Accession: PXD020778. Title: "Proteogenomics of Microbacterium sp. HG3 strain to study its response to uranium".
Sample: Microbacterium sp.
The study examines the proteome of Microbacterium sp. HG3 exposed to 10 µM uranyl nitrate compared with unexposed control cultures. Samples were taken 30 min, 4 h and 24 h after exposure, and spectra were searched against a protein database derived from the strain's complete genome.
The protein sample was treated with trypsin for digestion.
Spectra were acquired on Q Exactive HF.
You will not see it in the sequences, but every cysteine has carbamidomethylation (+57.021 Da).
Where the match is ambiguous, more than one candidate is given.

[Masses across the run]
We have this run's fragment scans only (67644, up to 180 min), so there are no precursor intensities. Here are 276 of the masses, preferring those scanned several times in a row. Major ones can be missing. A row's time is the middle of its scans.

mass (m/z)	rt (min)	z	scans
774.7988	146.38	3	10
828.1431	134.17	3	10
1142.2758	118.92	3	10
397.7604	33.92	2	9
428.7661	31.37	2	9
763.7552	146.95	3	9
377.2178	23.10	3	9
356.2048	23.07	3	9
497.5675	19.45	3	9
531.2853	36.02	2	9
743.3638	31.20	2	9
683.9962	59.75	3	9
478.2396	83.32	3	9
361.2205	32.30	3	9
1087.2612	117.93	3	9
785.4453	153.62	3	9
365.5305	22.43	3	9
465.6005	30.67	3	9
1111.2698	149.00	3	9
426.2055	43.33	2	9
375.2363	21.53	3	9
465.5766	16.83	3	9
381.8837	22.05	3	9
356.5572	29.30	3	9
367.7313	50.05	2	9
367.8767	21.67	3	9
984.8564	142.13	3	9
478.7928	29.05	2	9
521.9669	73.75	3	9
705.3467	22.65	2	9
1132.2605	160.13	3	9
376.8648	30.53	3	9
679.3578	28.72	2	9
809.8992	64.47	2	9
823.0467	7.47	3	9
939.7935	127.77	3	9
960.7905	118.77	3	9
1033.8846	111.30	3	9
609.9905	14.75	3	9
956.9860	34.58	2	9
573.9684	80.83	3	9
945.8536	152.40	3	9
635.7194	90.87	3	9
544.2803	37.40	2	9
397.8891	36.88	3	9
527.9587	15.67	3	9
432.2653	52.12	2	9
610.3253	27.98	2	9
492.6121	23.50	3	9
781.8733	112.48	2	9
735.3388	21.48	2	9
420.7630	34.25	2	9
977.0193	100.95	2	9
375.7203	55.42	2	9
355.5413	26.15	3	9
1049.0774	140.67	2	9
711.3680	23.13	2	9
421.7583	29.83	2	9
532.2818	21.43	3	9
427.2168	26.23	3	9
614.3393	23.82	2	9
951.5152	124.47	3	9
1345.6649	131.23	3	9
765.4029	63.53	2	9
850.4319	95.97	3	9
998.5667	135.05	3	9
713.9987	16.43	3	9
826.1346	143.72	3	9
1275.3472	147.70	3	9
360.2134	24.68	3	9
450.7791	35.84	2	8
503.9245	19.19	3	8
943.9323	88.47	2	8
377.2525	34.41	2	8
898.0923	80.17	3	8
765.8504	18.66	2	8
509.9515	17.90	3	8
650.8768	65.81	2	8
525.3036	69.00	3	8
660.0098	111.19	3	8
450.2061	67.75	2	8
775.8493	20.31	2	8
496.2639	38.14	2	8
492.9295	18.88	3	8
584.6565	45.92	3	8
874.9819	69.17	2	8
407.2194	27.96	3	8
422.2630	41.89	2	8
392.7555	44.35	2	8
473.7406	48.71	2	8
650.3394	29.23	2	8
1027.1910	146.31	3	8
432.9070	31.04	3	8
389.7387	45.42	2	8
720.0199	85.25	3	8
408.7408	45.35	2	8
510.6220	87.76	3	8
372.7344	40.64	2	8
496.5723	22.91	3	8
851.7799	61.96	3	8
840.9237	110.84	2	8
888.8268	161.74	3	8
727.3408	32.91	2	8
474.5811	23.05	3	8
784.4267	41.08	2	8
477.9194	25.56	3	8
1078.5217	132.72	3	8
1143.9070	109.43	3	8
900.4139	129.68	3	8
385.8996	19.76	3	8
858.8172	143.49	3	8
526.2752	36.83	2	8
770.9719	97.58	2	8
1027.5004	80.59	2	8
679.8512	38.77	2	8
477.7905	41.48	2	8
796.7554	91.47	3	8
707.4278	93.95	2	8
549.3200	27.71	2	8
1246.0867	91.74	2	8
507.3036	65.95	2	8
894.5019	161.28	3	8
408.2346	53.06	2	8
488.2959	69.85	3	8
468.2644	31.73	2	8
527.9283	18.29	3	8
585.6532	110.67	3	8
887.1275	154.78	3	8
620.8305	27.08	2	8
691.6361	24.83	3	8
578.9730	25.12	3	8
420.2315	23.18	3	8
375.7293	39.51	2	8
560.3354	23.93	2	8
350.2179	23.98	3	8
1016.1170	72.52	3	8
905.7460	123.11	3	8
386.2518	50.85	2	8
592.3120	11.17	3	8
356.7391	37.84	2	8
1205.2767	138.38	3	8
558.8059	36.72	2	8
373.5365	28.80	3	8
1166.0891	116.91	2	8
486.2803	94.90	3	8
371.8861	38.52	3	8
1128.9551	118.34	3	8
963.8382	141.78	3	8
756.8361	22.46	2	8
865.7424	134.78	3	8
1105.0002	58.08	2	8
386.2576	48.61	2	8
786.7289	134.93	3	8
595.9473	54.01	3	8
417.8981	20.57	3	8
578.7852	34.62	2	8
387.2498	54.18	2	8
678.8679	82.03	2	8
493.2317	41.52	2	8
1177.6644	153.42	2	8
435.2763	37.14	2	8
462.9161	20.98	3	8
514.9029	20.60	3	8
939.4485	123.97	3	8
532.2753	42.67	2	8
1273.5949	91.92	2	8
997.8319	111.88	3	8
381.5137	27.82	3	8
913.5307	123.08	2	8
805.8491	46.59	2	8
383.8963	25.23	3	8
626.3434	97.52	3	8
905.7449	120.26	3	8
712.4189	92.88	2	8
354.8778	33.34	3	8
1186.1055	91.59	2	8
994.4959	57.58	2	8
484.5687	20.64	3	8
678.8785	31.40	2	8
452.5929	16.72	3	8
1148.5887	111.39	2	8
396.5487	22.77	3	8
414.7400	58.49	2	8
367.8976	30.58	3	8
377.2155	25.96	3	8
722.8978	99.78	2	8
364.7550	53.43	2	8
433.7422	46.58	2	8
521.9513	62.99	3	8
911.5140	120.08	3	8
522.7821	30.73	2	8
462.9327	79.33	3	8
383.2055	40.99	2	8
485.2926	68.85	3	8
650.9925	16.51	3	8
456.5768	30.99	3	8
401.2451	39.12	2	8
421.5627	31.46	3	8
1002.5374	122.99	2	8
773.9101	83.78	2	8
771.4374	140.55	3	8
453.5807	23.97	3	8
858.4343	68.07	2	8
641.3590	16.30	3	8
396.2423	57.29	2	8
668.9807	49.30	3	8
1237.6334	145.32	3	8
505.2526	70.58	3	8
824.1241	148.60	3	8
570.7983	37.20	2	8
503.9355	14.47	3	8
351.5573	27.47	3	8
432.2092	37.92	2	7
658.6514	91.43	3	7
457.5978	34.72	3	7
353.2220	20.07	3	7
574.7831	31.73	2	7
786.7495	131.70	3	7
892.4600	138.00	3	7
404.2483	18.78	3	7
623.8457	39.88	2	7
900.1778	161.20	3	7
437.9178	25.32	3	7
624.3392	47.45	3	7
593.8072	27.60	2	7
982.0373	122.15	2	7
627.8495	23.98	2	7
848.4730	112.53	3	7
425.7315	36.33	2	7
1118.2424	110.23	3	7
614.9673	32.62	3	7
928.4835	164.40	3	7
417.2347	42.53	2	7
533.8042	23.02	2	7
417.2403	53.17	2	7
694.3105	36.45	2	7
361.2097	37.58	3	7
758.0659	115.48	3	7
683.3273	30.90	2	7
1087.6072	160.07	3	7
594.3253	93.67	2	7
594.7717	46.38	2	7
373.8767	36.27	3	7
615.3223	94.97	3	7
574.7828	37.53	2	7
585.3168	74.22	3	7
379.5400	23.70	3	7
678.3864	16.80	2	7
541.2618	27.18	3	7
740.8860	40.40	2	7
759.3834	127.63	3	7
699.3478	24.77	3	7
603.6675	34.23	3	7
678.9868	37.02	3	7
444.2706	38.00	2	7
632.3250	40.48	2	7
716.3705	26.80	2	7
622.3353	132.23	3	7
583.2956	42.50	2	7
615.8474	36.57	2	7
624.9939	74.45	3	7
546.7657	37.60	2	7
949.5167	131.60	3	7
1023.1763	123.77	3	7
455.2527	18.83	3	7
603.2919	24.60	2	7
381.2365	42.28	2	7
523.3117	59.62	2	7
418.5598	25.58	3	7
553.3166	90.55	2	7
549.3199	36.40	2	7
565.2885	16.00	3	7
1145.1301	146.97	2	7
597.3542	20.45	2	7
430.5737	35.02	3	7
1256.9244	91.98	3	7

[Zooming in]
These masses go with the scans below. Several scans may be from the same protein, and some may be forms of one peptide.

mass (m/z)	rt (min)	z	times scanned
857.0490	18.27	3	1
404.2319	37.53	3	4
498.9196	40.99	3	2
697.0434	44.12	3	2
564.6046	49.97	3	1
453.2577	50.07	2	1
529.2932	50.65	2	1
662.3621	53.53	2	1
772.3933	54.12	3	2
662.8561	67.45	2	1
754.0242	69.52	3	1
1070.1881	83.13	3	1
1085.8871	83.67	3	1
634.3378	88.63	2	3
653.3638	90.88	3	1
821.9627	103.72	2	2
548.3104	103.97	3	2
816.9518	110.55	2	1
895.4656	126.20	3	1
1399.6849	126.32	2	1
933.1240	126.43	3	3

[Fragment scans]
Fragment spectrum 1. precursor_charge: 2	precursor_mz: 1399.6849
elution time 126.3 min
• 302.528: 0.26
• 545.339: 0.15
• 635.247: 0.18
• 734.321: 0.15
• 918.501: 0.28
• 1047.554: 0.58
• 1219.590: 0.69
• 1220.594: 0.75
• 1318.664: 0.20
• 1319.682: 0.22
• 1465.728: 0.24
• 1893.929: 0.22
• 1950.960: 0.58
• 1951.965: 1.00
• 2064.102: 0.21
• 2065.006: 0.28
Match: GDEWFVLGGGSNLFVGDEPFEGTVIR picked at isotope +1
Assignment confidence: strong
Alternative assignments: none in contention
Protein: UDP-N-acetylmuramate dehydrogenase (NMQ05_14410, A0ACD4B494, Microbacterium maritypicum)
Fragment annotation:
mz,ion
545.339,y5+
918.501,y8+
1047.554,y9+
1219.590,y11+
1318.664,y12+
1465.728,y13+
1893.929,y18+
1950.960,y19+
635.247,b5+
734.321,b6+
1220.594,y11+ iso1
1951.965,y19+ iso1

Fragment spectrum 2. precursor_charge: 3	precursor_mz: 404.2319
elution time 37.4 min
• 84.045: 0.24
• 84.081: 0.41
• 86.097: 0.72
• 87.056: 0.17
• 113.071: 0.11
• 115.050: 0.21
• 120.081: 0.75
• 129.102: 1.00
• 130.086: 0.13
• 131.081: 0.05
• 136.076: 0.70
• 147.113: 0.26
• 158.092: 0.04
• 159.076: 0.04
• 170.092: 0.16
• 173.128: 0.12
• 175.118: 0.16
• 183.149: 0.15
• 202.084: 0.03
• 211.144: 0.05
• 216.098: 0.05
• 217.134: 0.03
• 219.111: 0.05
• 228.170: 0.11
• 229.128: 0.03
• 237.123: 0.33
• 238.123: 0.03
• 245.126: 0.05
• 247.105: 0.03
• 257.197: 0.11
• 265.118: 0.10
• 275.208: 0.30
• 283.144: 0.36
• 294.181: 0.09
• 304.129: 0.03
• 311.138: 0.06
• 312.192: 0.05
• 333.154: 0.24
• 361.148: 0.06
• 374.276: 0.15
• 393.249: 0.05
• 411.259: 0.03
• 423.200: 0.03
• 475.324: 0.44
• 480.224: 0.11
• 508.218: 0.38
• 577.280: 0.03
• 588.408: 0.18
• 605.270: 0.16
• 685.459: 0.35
Match: GGTYFPLTVKK
Assignment confidence: very strong
Alternative assignments: none in contention
Fragment annotation:
mz,ion
147.113,y1+
275.208,y2+
374.276,y3+
475.324,y4+
588.408,y5+
685.459,y6+
115.050,b2+
216.098,b3+
129.102,y1-H2O+
130.086,y1-NH3+
257.197,y2-H2O+
361.148,b4-H2O+
508.218,b5-H2O+
605.270,b6-H2O+
87.056,a2+
131.081,internal-GT-CO
159.076,internal-GT
183.149,internal-PL-CO
211.144,internal-PL
217.134,internal-FP-CO
228.170,internal-VK
237.123,internal-TY-CO
245.126,internal-FP
265.118,internal-TY
283.144,internal-YF-CO
294.181,internal-PLT-H2O
311.138,internal-YF
312.192,internal-PLT
411.259,internal-PLTV
84.081,imm K-NH3
86.097,imm L/I
120.081,imm F
136.076,imm Y

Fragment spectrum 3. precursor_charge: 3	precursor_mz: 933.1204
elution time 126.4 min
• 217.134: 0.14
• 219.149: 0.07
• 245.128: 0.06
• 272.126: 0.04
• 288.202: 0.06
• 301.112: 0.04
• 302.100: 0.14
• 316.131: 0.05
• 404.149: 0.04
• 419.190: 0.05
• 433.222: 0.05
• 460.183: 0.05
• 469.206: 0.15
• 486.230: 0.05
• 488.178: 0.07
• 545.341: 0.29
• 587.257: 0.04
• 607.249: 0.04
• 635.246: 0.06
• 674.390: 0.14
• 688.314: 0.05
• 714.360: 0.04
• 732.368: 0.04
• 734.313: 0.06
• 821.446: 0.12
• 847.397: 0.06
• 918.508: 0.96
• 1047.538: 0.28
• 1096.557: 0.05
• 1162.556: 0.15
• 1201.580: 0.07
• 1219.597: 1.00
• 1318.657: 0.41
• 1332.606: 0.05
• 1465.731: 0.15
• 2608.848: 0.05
Match: GDEWFVLGGGSNLFVGDEPFEGTVIR
Assignment confidence: very strong
Alternative assignments: none in contention
Protein: UDP-N-acetylmuramate dehydrogenase (NMQ05_14410, A0ACD4B494, Microbacterium maritypicum)
Fragment annotation:
mz,ion
288.202,y2+
545.341,y5+
674.390,y6+
821.446,y7+
918.508,y8+
1047.538,y9+
1162.556,y10+
1219.597,y11+
1318.657,y12+
1465.731,y13+
302.100,b3+
488.178,b4+
635.246,b5+
734.313,b6+
847.397,b7+
1332.606,b13+
1201.580,y11-H2O+
460.183,a4+
607.249,a5+
217.134,internal-PF-CO
245.128,internal-PF
272.126,internal-VGD
316.131,internal-EW
419.190,internal-FVGD
433.222,internal-WFV

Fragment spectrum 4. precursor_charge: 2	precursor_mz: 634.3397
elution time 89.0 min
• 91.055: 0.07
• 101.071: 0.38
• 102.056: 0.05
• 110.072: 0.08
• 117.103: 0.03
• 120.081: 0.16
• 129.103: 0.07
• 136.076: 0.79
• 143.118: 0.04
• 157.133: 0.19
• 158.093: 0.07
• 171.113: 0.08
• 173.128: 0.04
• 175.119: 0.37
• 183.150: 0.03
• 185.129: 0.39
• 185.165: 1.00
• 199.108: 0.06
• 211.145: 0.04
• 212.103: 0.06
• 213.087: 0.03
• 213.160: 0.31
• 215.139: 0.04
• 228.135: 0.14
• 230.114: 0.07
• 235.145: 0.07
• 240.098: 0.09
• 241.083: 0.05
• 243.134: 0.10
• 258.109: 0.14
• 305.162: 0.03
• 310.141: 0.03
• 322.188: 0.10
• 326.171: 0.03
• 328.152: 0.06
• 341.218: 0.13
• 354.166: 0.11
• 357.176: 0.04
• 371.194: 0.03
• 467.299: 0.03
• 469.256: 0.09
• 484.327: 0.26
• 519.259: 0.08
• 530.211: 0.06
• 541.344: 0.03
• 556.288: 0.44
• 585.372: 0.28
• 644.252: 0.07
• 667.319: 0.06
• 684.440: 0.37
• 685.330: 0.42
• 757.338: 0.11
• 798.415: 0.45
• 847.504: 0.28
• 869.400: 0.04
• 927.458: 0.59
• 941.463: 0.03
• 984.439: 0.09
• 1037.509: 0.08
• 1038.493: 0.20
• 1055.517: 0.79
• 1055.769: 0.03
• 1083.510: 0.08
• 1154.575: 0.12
Match: IVQELESFFR
Assignment confidence: very strong
Alternative assignments: none in contention
Fragment annotation:
mz,ion
175.119,y1+
322.188,y2+
469.256,y3+
556.288,y4+
685.330,y5+
798.415,y6+
927.458,y7+
1055.517,y8+
1154.575,y9+
213.160,b2+
341.218,b3+
158.093,y1-NH3+
305.162,y2-NH3+
667.319,y5-H2O+
1037.509,y8-H2O+
1038.493,y8-NH3+
519.259,y8-H2O++
185.165,a2+
215.139,internal-EL-CO
228.135,internal-VQ
230.114,internal-QE-CO
240.098,internal-QE-H2O
243.134,internal-EL
258.109,internal-QE
357.176,internal-VQE
371.194,internal-QEL
101.071,imm Q
102.056,imm E
120.081,imm F

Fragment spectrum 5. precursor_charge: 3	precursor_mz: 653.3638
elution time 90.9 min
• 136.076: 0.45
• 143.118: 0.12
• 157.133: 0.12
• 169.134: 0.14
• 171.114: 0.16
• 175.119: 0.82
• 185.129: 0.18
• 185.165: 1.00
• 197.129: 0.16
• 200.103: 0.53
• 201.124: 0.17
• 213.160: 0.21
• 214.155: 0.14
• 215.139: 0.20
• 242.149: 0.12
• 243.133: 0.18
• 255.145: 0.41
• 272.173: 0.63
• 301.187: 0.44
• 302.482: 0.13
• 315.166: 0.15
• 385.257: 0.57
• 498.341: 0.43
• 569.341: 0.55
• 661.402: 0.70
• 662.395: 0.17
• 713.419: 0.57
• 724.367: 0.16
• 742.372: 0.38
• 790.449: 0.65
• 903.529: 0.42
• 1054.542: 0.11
Match: EGKAQVELAQLEYLLPR picked at isotope +1
Assignment confidence: very strong
Alternative assignments: none in contention
Protein: GTPase HflX (hflX, A0AAD3X4J4, Microbacterium maritypicum)
Fragment annotation:
mz,ion
175.119,y1+
272.173,y2+
385.257,y3+
498.341,y4+
661.402,y5+
790.449,y6+
903.529,y7+
315.166,b3+
742.372,b7+
1054.542,b10+
255.145,y2-NH3+
724.367,b7-H2O+
157.133,internal-LA-CO
185.129,internal-LA
200.103,internal-AQ
214.155,internal-QL-CO
215.139,internal-EL-CO
242.149,internal-QL
243.133,internal-EL
136.076,imm Y

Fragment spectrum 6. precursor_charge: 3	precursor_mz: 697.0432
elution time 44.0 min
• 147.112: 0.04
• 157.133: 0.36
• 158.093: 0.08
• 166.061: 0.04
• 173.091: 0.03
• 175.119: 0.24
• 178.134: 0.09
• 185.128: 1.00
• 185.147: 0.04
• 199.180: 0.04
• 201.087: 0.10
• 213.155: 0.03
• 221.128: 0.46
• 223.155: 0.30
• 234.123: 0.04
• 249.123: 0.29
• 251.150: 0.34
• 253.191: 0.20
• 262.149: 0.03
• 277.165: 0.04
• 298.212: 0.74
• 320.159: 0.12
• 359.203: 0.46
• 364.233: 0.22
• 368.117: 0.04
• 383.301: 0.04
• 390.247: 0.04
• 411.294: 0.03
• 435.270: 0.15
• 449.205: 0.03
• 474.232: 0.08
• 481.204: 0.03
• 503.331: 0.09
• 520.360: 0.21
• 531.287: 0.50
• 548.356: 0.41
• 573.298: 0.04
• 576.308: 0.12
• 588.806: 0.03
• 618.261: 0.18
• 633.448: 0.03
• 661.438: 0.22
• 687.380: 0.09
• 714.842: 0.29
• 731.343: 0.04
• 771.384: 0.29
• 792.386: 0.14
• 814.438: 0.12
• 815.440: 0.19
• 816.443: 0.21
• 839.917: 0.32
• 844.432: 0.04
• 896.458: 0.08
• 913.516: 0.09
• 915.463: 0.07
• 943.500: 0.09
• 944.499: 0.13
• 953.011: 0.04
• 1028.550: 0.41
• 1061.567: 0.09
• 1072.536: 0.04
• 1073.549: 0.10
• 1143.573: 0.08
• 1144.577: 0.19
Match: IALLHIHDDLRSENLSSR
Assignment confidence: very strong
Alternative assignments: none in contention
Fragment annotation:
mz,ion
175.119,y1+
262.149,y2+
576.308,y5+
792.386,y7+
1061.567,y9+
531.287,y9++
588.806,y10++
714.842,y12++
771.384,y13++
839.917,y14++
896.458,y15++
953.011,y16++
185.128,b2+
298.212,b3+
411.294,b4+
548.356,b5+
661.438,b6+
913.516,b8+
1028.550,b9+
814.438,b14++
158.093,y1-NH3+
944.499,y16-NH3++
157.133,a2+
383.301,a4+
520.360,a5+
633.448,a6+
223.155,internal-LH-CO
251.150,internal-LH
364.233,internal-LLH
368.117,internal-HDD
435.270,internal-ALLH
481.204,internal-IHDD

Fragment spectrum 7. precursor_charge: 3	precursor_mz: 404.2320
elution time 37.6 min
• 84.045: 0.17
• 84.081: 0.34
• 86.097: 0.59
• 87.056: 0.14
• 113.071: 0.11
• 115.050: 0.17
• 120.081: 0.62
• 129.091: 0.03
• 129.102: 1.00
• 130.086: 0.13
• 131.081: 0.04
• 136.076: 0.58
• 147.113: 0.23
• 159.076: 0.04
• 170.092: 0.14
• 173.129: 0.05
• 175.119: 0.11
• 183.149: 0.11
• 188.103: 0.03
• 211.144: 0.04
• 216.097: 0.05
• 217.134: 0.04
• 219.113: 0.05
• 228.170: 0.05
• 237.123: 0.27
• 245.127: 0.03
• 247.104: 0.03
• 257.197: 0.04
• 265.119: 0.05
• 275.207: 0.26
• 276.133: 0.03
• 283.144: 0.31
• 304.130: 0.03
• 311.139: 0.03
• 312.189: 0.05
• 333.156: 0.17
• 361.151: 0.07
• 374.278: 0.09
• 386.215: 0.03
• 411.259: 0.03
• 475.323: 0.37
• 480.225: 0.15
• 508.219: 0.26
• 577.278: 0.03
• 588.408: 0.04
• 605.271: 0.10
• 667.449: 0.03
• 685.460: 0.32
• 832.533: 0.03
Same precursor as scan 2 and at about the same time. Shared peaks include that scan's b2+, b3+, y1+, y2+, y3+, y4+, y5+ and y6+.
Match: GGTYFPLTVKK
Assignment confidence: very strong
Alternative assignments: none in contention
Fragment annotation:
mz,ion
147.113,y1+
275.207,y2+
374.278,y3+
475.323,y4+
588.408,y5+
685.460,y6+
832.533,y7+
115.050,b2+
216.097,b3+
129.102,y1-H2O+
130.086,y1-NH3+
257.197,y2-H2O+
667.449,y6-H2O+
361.151,b4-H2O+
508.219,b5-H2O+
605.271,b6-H2O+
87.056,a2+
188.103,a3+
131.081,internal-GT-CO
159.076,internal-GT
183.149,internal-PL-CO
211.144,internal-PL
217.134,internal-FP-CO
228.170,internal-VK
237.123,internal-TY-CO
245.127,internal-FP
265.119,internal-TY
283.144,internal-YF-CO
311.139,internal-YF
312.189,internal-PLT
411.259,internal-PLTV
84.081,imm K-NH3
86.097,imm L/I
120.081,imm F
136.076,imm Y

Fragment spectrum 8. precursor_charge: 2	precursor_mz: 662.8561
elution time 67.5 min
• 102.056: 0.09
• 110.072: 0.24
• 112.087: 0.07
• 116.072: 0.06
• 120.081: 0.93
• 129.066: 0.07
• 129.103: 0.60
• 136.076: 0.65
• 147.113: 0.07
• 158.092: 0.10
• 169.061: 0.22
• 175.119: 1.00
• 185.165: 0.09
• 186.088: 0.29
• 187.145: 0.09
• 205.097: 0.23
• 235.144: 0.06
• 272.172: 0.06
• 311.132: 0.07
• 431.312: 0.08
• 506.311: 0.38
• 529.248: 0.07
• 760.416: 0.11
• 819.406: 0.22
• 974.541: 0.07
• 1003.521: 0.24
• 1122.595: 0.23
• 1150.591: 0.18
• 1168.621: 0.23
Match: FGETIRDALFR
Assignment confidence: strong
Alternative assignments: none in contention
Fragment annotation:
mz,ion
175.119,y1+
506.311,y4+
205.097,b2+
819.406,b7+
1003.521,b9+
1150.591,b10+
158.092,y1-NH3+
760.416,y6-NH3+
974.541,y8-NH3+
1122.595,a10+
102.056,imm E
112.087,imm R-NH3
120.081,imm F

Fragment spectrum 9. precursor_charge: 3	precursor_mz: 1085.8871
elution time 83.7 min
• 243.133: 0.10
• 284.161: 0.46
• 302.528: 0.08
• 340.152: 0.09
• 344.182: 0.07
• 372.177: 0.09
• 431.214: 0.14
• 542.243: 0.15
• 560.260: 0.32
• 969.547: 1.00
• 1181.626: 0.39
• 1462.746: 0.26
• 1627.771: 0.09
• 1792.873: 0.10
Match: STLEEVGEADVVLHVVDGSHPDPAGQLQTVR picked at isotope +1
Assignment confidence: weak
Alternative assignments: none in contention
Protein: GTPase HflX (hflX, A0AAD3X4J4, Microbacterium maritypicum), if the peptide is right
Fragment annotation:
mz,ion
969.547,y9+
1181.626,y11+
1462.746,y14+
431.214,b4+
560.260,b5+
1792.873,b17+
284.161,b3-H2O+
542.243,b5-H2O+
243.133,internal-LE
344.182,internal-TLE
372.177,internal-LEE

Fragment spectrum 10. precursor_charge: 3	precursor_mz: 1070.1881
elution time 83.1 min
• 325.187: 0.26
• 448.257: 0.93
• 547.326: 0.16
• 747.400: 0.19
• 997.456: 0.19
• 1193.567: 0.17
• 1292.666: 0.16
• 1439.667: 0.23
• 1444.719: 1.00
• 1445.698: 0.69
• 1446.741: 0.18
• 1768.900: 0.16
Match: LTKGDEYTVDAVM(+15.99)PNIPDDEQLAEVPFGK picked at isotope +1
Assignment confidence: weak
Alternative assignments: none in contention
Protein: Cysteine protease (MLI01_16170, A0A4Y4B7M9, Microbacterium maritypicum), if the peptide is right
Fragment annotation:
mz,ion
448.257,y4+
547.326,y5+
747.400,y7+
1444.719,y13+
1768.900,y16+
1193.567,b11+
1439.667,b13+
325.187,internal-PNI

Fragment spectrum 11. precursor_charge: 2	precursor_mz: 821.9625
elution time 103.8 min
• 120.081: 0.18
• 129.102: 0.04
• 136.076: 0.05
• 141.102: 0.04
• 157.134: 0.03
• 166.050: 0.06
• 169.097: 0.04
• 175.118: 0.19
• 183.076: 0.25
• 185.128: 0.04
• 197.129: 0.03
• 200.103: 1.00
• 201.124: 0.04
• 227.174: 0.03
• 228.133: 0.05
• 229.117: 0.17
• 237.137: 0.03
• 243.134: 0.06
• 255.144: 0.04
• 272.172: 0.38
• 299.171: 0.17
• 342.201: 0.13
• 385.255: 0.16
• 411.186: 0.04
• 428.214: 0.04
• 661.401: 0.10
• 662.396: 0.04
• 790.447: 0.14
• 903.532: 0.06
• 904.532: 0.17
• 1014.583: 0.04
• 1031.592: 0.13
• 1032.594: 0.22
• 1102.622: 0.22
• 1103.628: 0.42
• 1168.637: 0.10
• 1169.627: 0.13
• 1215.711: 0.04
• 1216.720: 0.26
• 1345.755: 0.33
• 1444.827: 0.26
Match: AQVELAQLEYLLPR
Assignment confidence: very strong
Alternative assignments: none in contention
Protein: GTPase HflX (hflX, A0AAD3X4J4, Microbacterium maritypicum)
Fragment annotation:
mz,ion
175.118,y1+
272.172,y2+
385.255,y3+
661.401,y5+
790.447,y6+
903.532,y7+
1031.592,y8+
1102.622,y9+
1215.711,y10+
200.103,b2+
299.171,b3+
428.214,b4+
255.144,y2-NH3+
183.076,b2-NH3+
411.186,b4-NH3+
157.134,internal-LA-CO
185.128,internal-LA
201.124,internal-VE-CO
227.174,internal-LL
228.133,internal-QV
229.117,internal-VE
243.134,internal-EL
342.201,internal-VEL
136.076,imm Y

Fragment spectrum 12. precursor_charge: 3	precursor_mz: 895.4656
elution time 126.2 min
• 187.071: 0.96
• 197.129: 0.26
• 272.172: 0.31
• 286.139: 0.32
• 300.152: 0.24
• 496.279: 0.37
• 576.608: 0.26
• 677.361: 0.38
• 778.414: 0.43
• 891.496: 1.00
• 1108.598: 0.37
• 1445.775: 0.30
Match: PVVEAIAEELGMPTENLLTPEYLR
Assignment confidence: strong
Alternative assignments: none in contention
Fragment annotation:
mz,ion
677.361,y5+
778.414,y6+
891.496,y7+
1445.775,y12+
197.129,b2+
496.279,b5+
1108.598,b11+

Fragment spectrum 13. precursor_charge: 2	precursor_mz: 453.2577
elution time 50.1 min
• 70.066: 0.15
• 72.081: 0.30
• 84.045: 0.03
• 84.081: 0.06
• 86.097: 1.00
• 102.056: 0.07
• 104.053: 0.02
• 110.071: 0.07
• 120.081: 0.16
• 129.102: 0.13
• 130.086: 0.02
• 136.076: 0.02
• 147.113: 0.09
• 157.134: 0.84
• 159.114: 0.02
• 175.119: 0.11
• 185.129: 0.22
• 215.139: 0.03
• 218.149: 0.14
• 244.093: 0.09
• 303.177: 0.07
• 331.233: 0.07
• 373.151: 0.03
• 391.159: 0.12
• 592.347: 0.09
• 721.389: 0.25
Match: ALENFLAK
Assignment confidence: very strong
Alternative assignments: none in contention
Protein: Cysteine protease (MLI01_16170, A0A4Y4B7M9, Microbacterium maritypicum)
Fragment annotation:
mz,ion
147.113,y1+
218.149,y2+
331.233,y3+
592.347,y5+
721.389,y6+
185.129,b2+
129.102,y1-H2O+
130.086,y1-NH3+
157.134,a2+
244.093,internal-EN
373.151,internal-ENF-H2O
391.159,internal-ENF
84.045,imm E-H2O
84.081,imm K-NH3
86.097,imm L/I
102.056,imm E
120.081,imm F

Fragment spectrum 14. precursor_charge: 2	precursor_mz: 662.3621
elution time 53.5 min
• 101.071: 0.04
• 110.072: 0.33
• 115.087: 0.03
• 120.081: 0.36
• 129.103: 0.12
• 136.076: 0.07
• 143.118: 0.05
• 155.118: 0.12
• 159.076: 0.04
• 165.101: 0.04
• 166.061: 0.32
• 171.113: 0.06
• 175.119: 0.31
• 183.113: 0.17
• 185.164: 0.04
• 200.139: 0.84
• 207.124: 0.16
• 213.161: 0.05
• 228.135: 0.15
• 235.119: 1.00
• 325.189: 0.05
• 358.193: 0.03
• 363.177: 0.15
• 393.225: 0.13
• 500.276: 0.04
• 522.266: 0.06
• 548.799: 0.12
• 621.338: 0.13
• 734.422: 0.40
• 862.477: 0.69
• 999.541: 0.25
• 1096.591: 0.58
Match: NLPHQLVEAFR
Assignment confidence: very strong
Alternative assignments: none in contention
Protein: GTPase HflX (hflX, A0AAD3X4J4, Microbacterium maritypicum)
Fragment annotation:
mz,ion
175.119,y1+
393.225,y3+
522.266,y4+
621.338,y5+
734.422,y6+
862.477,y7+
999.541,y8+
500.276,y8++
1096.591,y9+
548.799,y9++
228.135,b2+
325.189,b3+
200.139,a2+
185.164,internal-LV-CO
207.124,internal-PH-CO
213.161,internal-LV
235.119,internal-PH
363.177,internal-PHQ
101.071,imm Q
110.072,imm H
120.081,imm F

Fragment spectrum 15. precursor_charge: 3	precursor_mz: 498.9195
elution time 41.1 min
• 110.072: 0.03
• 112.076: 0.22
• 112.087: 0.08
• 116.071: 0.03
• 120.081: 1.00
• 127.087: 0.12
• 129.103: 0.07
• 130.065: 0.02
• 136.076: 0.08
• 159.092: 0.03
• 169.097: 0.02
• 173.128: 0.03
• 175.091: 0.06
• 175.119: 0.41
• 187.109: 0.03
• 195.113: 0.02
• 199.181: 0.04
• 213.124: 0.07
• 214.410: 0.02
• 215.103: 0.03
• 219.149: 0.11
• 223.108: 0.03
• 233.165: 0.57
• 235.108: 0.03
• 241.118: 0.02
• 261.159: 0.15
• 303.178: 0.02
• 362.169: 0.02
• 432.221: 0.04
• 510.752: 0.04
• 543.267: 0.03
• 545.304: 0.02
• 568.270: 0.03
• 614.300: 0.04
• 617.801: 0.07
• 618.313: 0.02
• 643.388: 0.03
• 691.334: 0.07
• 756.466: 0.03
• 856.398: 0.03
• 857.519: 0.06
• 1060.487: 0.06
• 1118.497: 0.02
Match: IFVDFNQANRDR
Assignment confidence: strong
Alternative assignments: none in contention
Protein: ATP-dependent DNA ligase (F6W70_14345, A0A4Y4B796, Microbacterium maritypicum)
Fragment annotation:
mz,ion
175.119,y1+
510.752,y8++
568.270,y9++
617.801,y10++
691.334,y11++
261.159,b2+
543.267,y4-NH3+
614.300,y5-NH3+
856.398,y7-NH3+
1118.497,y9-NH3+
233.165,a2+
187.109,internal-VD-CO
215.103,internal-VD
362.169,internal-FVD
112.087,imm R-NH3
120.081,imm F

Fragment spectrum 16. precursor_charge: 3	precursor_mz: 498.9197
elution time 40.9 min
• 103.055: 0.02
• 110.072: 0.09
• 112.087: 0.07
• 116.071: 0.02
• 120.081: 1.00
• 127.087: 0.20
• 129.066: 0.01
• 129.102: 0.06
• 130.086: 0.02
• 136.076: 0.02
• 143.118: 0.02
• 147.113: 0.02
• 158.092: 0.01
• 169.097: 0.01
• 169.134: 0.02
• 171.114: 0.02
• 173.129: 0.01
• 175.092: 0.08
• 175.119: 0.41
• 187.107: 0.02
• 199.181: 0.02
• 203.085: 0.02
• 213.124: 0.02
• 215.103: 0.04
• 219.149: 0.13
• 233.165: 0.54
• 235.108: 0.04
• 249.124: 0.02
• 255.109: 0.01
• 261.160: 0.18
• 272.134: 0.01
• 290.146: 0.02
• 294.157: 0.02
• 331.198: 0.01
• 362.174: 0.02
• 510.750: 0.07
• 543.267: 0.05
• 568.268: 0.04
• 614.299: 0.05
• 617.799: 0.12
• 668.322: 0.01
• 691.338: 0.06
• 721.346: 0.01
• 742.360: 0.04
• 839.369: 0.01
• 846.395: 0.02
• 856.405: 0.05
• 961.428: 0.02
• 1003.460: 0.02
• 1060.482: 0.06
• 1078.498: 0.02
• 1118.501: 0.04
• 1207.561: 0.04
The same precursor as scan 15 and at about the same time. Recurring here: scan 15's b2+, y1+, y8++, y9++, y10++ and y11++.
Match: IFVDFNQANRDR
Assignment confidence: very strong
Alternative assignments: none in contention
Protein: ATP-dependent DNA ligase (F6W70_14345, A0A4Y4B796, Microbacterium maritypicum)
Fragment annotation:
mz,ion
175.119,y1+
290.146,y2+
510.750,y8++
568.268,y9++
617.799,y10++
691.338,y11++
261.160,b2+
158.092,y1-NH3+
272.134,y2-H2O+
543.267,y4-NH3+
614.299,y5-NH3+
742.360,y6-NH3+
856.405,y7-NH3+
1118.501,y9-NH3+
233.165,a2+
187.107,internal-VD-CO
215.103,internal-VD
362.174,internal-FVD
112.087,imm R-NH3
120.081,imm F

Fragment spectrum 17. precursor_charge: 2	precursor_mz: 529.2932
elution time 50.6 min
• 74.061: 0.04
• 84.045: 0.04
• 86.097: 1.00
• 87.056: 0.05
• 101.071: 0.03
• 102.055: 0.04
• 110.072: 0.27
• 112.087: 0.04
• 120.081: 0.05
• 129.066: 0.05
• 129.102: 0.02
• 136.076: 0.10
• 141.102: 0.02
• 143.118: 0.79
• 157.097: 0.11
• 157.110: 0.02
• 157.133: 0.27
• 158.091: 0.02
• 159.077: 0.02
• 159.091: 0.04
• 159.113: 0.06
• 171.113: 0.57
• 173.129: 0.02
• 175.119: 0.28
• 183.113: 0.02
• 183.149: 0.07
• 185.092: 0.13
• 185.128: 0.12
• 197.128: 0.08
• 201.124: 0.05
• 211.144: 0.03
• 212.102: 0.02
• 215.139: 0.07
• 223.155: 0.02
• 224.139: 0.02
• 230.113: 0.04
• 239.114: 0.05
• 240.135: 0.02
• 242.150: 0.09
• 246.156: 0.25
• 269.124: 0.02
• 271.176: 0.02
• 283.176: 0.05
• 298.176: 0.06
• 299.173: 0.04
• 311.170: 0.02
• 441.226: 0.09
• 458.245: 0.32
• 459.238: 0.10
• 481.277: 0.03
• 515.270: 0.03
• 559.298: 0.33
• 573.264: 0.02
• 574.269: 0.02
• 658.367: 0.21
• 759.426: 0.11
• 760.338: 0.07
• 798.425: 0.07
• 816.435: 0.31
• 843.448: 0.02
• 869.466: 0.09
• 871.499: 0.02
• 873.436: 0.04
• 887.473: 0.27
Match: GLAGTVTPWR
Assignment confidence: very strong
Alternative assignments: none in contention
Fragment annotation:
mz,ion
175.119,y1+
559.298,y4+
658.367,y5+
816.435,y7+
887.473,y8+
171.113,b2+
242.150,b3+
299.173,b4+
157.110,y1-H2O+
158.091,y1-NH3+
441.226,y3-NH3+
798.425,y7-H2O+
869.466,y8-H2O+
224.139,b3-H2O+
481.277,b6-H2O+
143.118,a2+
271.176,a4+
101.071,internal-AG-CO
129.066,internal-AG
157.133,internal-LA-CO
159.077,internal-GT
173.129,internal-TV-CO
183.113,internal-TV-H2O
185.128,internal-LA
201.124,internal-TV
212.102,internal-AGT-H2O
230.113,internal-AGT
298.176,internal-VTP
74.061,imm T
86.097,imm L/I
112.087,imm R-NH3
159.091,imm W

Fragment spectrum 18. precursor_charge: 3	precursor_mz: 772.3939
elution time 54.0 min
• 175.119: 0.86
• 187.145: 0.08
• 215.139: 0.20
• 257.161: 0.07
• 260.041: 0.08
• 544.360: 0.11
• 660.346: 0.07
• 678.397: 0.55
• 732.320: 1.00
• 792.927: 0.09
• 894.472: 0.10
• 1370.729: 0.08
Match: RTETEDGRVYTLTDTVGFVR
Assignment confidence: strong
Alternative assignments: none in contention
Protein: GTPase HflX (hflX, A0AAD3X4J4, Microbacterium maritypicum)
Fragment annotation:
mz,ion
175.119,y1+
678.397,y6+
894.472,y8+
1370.729,y12+
732.320,b6+
257.161,y2-NH3+
187.145,internal-TL-CO
215.139,internal-TL

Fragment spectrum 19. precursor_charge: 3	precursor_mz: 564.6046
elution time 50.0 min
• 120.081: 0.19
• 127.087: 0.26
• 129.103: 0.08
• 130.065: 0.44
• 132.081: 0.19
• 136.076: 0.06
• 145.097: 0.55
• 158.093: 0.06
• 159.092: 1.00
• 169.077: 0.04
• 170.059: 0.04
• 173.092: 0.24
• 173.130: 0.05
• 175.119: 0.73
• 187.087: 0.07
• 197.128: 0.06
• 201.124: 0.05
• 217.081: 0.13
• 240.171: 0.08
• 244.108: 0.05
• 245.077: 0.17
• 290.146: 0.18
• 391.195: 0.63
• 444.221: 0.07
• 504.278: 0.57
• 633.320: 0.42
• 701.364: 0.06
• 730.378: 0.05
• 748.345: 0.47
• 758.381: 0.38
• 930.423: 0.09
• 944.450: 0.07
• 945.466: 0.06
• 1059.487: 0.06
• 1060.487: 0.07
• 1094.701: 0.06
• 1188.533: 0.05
Match: TADRISGGWDELTDR
Assignment confidence: very strong
Alternative assignments: none in contention
Protein: Cysteine protease (MLI01_16170, A0A4Y4B7M9, Microbacterium maritypicum)
Fragment annotation:
mz,ion
175.119,y1+
290.146,y2+
391.195,y3+
504.278,y4+
633.320,y5+
748.345,y6+
173.092,b2+
444.221,b4+
701.364,b7+
758.381,b8+
1059.487,b10+
1188.533,b11+
158.093,y1-NH3+
145.097,a2+
173.130,internal-IS-CO
201.124,internal-IS
217.081,internal-TD
244.108,internal-GW
245.077,internal-DE
159.092,imm W
1060.487,b10+ iso1

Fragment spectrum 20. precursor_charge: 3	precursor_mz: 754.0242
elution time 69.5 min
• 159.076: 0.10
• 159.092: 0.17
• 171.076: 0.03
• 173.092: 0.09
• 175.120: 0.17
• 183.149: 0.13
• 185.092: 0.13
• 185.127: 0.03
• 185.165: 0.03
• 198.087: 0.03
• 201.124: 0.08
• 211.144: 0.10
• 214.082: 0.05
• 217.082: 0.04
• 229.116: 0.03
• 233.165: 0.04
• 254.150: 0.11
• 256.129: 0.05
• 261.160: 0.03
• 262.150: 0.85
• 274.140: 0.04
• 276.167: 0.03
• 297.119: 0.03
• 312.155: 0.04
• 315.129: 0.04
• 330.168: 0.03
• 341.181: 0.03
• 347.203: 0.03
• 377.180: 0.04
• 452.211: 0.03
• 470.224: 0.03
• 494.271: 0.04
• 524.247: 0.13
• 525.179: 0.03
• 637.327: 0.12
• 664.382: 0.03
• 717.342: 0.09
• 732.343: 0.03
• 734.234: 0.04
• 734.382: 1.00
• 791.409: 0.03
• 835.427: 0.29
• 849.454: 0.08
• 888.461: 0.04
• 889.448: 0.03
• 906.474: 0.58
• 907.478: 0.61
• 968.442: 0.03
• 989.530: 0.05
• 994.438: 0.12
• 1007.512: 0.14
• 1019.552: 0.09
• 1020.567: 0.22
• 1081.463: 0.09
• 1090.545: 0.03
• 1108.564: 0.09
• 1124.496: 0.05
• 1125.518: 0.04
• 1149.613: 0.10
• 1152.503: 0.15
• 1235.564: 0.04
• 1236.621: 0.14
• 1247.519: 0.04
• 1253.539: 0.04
Match: GSSTWGRFDSATTATPLFDSR
Assignment confidence: very strong
Alternative assignments: none in contention
Fragment annotation:
mz,ion
175.120,y1+
262.150,y2+
377.180,y3+
524.247,y4+
637.327,y5+
734.382,y6+
835.427,y7+
906.474,y8+
1007.512,y9+
1108.564,y10+
732.343,b7+
994.438,b9+
1081.463,b10+
1152.503,b11+
1253.539,b12+
888.461,y8-H2O+
889.448,y8-NH3+
1090.545,y10-H2O+
214.082,b3-H2O+
315.129,b4-H2O+
159.076,internal-SA
173.092,internal-AT
183.149,internal-PL-CO
211.144,internal-PL
233.165,internal-LF-CO
256.129,internal-ATT-H2O
261.160,internal-LF
274.140,internal-ATT
159.092,imm W
907.478,y8+ iso1

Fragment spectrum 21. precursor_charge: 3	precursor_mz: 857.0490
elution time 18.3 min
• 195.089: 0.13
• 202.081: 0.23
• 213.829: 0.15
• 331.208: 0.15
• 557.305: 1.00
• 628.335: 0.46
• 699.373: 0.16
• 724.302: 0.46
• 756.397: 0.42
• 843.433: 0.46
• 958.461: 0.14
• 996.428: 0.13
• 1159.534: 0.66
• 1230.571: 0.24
Match: GHDASNAASNAASNAASNDSGAAPEGVR
Assignment confidence: strong
Alternative assignments: none in contention
Fragment annotation:
mz,ion
331.208,y3+
557.305,y5+
628.335,y6+
699.373,y7+
756.397,y8+
843.433,y9+
958.461,y10+
1159.534,y12+
1230.571,y13+
195.089,b2+
724.302,b8+
996.428,b11+
202.081,internal-SN

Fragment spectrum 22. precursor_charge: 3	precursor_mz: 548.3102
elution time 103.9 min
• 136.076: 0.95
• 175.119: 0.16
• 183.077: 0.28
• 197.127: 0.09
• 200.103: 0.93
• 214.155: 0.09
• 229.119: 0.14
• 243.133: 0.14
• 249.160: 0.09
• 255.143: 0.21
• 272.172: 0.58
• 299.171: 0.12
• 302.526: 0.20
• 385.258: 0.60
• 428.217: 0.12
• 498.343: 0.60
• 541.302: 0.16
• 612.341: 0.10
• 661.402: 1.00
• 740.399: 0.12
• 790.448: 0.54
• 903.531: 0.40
Same neutral mass as scan 11, at another charge and at about the same time. Shared peaks include scan 11's b3+, b4+, y1+, y2+, y3+, y5+, y6+ and y7+.
Match: AQVELAQLEYLLPR
Assignment confidence: very strong
Alternative assignments: none in contention
Protein: GTPase HflX (hflX, A0AAD3X4J4, Microbacterium maritypicum)
Fragment annotation:
mz,ion
175.119,y1+
272.172,y2+
385.258,y3+
498.343,y4+
661.402,y5+
790.448,y6+
903.531,y7+
200.103,b2+
299.171,b3+
428.217,b4+
541.302,b5+
612.341,b6+
740.399,b7+
255.143,y2-NH3+
183.077,b2-NH3+
229.119,internal-VE
243.133,internal-EL
136.076,imm Y

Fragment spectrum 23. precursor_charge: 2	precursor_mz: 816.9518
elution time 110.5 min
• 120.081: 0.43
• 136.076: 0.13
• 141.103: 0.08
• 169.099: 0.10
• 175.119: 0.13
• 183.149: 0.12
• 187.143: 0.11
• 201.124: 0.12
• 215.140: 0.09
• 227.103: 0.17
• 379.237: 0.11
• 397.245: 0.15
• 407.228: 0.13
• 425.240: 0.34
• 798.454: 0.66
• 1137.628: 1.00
Match: (-17.03)-QVTIAPELPGGLDAIR
Assignment confidence: strong
Alternative assignments: none in contention
Fragment annotation:
mz,ion
175.119,y1+
798.454,y8+
1137.628,y11+
425.240,b4+
407.228,b4-H2O+
397.245,a4+
141.103,internal-AP-CO
169.099,internal-AP
187.143,internal-TI-CO
201.124,internal-VT
215.140,internal-TI
227.103,internal-PE

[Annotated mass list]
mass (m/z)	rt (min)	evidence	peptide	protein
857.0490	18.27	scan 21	GHDASNAASNAASNAASNDSGAAPEGVR	-
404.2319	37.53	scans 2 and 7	GGTYFPLTVKK	-
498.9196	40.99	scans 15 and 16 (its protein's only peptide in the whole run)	IFVDFNQANRDR	ATP-dependent DNA ligase (A0A4Y4B796) (rests on one peptide)
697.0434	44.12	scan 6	IALLHIHDDLRSENLSSR	-
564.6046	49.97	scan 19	TADRISGGWDELTDR	Cysteine protease (A0A4Y4B7M9)
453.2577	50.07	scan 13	ALENFLAK	Cysteine protease (A0A4Y4B7M9)
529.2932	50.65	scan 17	GLAGTVTPWR	-
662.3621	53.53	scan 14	NLPHQLVEAFR	hflX
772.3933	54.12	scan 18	RTETEDGRVYTLTDTVGFVR	hflX
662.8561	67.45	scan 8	FGETIRDALFR	-
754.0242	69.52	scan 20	GSSTWGRFDSATTATPLFDSR	-
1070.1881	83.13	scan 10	LTKGDEYTVDAVM(+15.99)PNIPDDEQLAEVPFGK picked at isotope +1 (uncertain)	Cysteine protease (A0A4Y4B7M9), if the peptide is right
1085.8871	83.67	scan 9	STLEEVGEADVVLHVVDGSHPDPAGQLQTVR picked at isotope +1 (uncertain)	hflX, if the peptide is right
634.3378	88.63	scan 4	IVQELESFFR	-
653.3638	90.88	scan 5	EGKAQVELAQLEYLLPR picked at isotope +1	hflX
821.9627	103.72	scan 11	AQVELAQLEYLLPR	hflX
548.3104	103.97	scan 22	AQVELAQLEYLLPR	hflX
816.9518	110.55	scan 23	(-17.03)-QVTIAPELPGGLDAIR	-
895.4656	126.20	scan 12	PVVEAIAEELGMPTENLLTPEYLR	-
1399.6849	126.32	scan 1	GDEWFVLGGGSNLFVGDEPFEGTVIR picked at isotope +1	UDP-N-acetylmuramate dehydrogenase (A0ACD4B494)
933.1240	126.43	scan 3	GDEWFVLGGGSNLFVGDEPFEGTVIR	UDP-N-acetylmuramate dehydrogenase (A0ACD4B494)

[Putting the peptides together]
- Scans 5, 11, 14, 18 and 22: 4 peptides of GTPase HflX (hflX, A0AAD3X4J4, Microbacterium maritypicum). These scans cover residues 196-212 and 323-353 of its 503 residues. Scan 9 may belong here too.
- Scans 13 and 19: 2 peptides of Cysteine protease (MLI01_16170, A0A4Y4B7M9, Microbacterium maritypicum). These scans cover residues 455-462 and 657-671 of its 798 residues. Scan 10 may belong here too.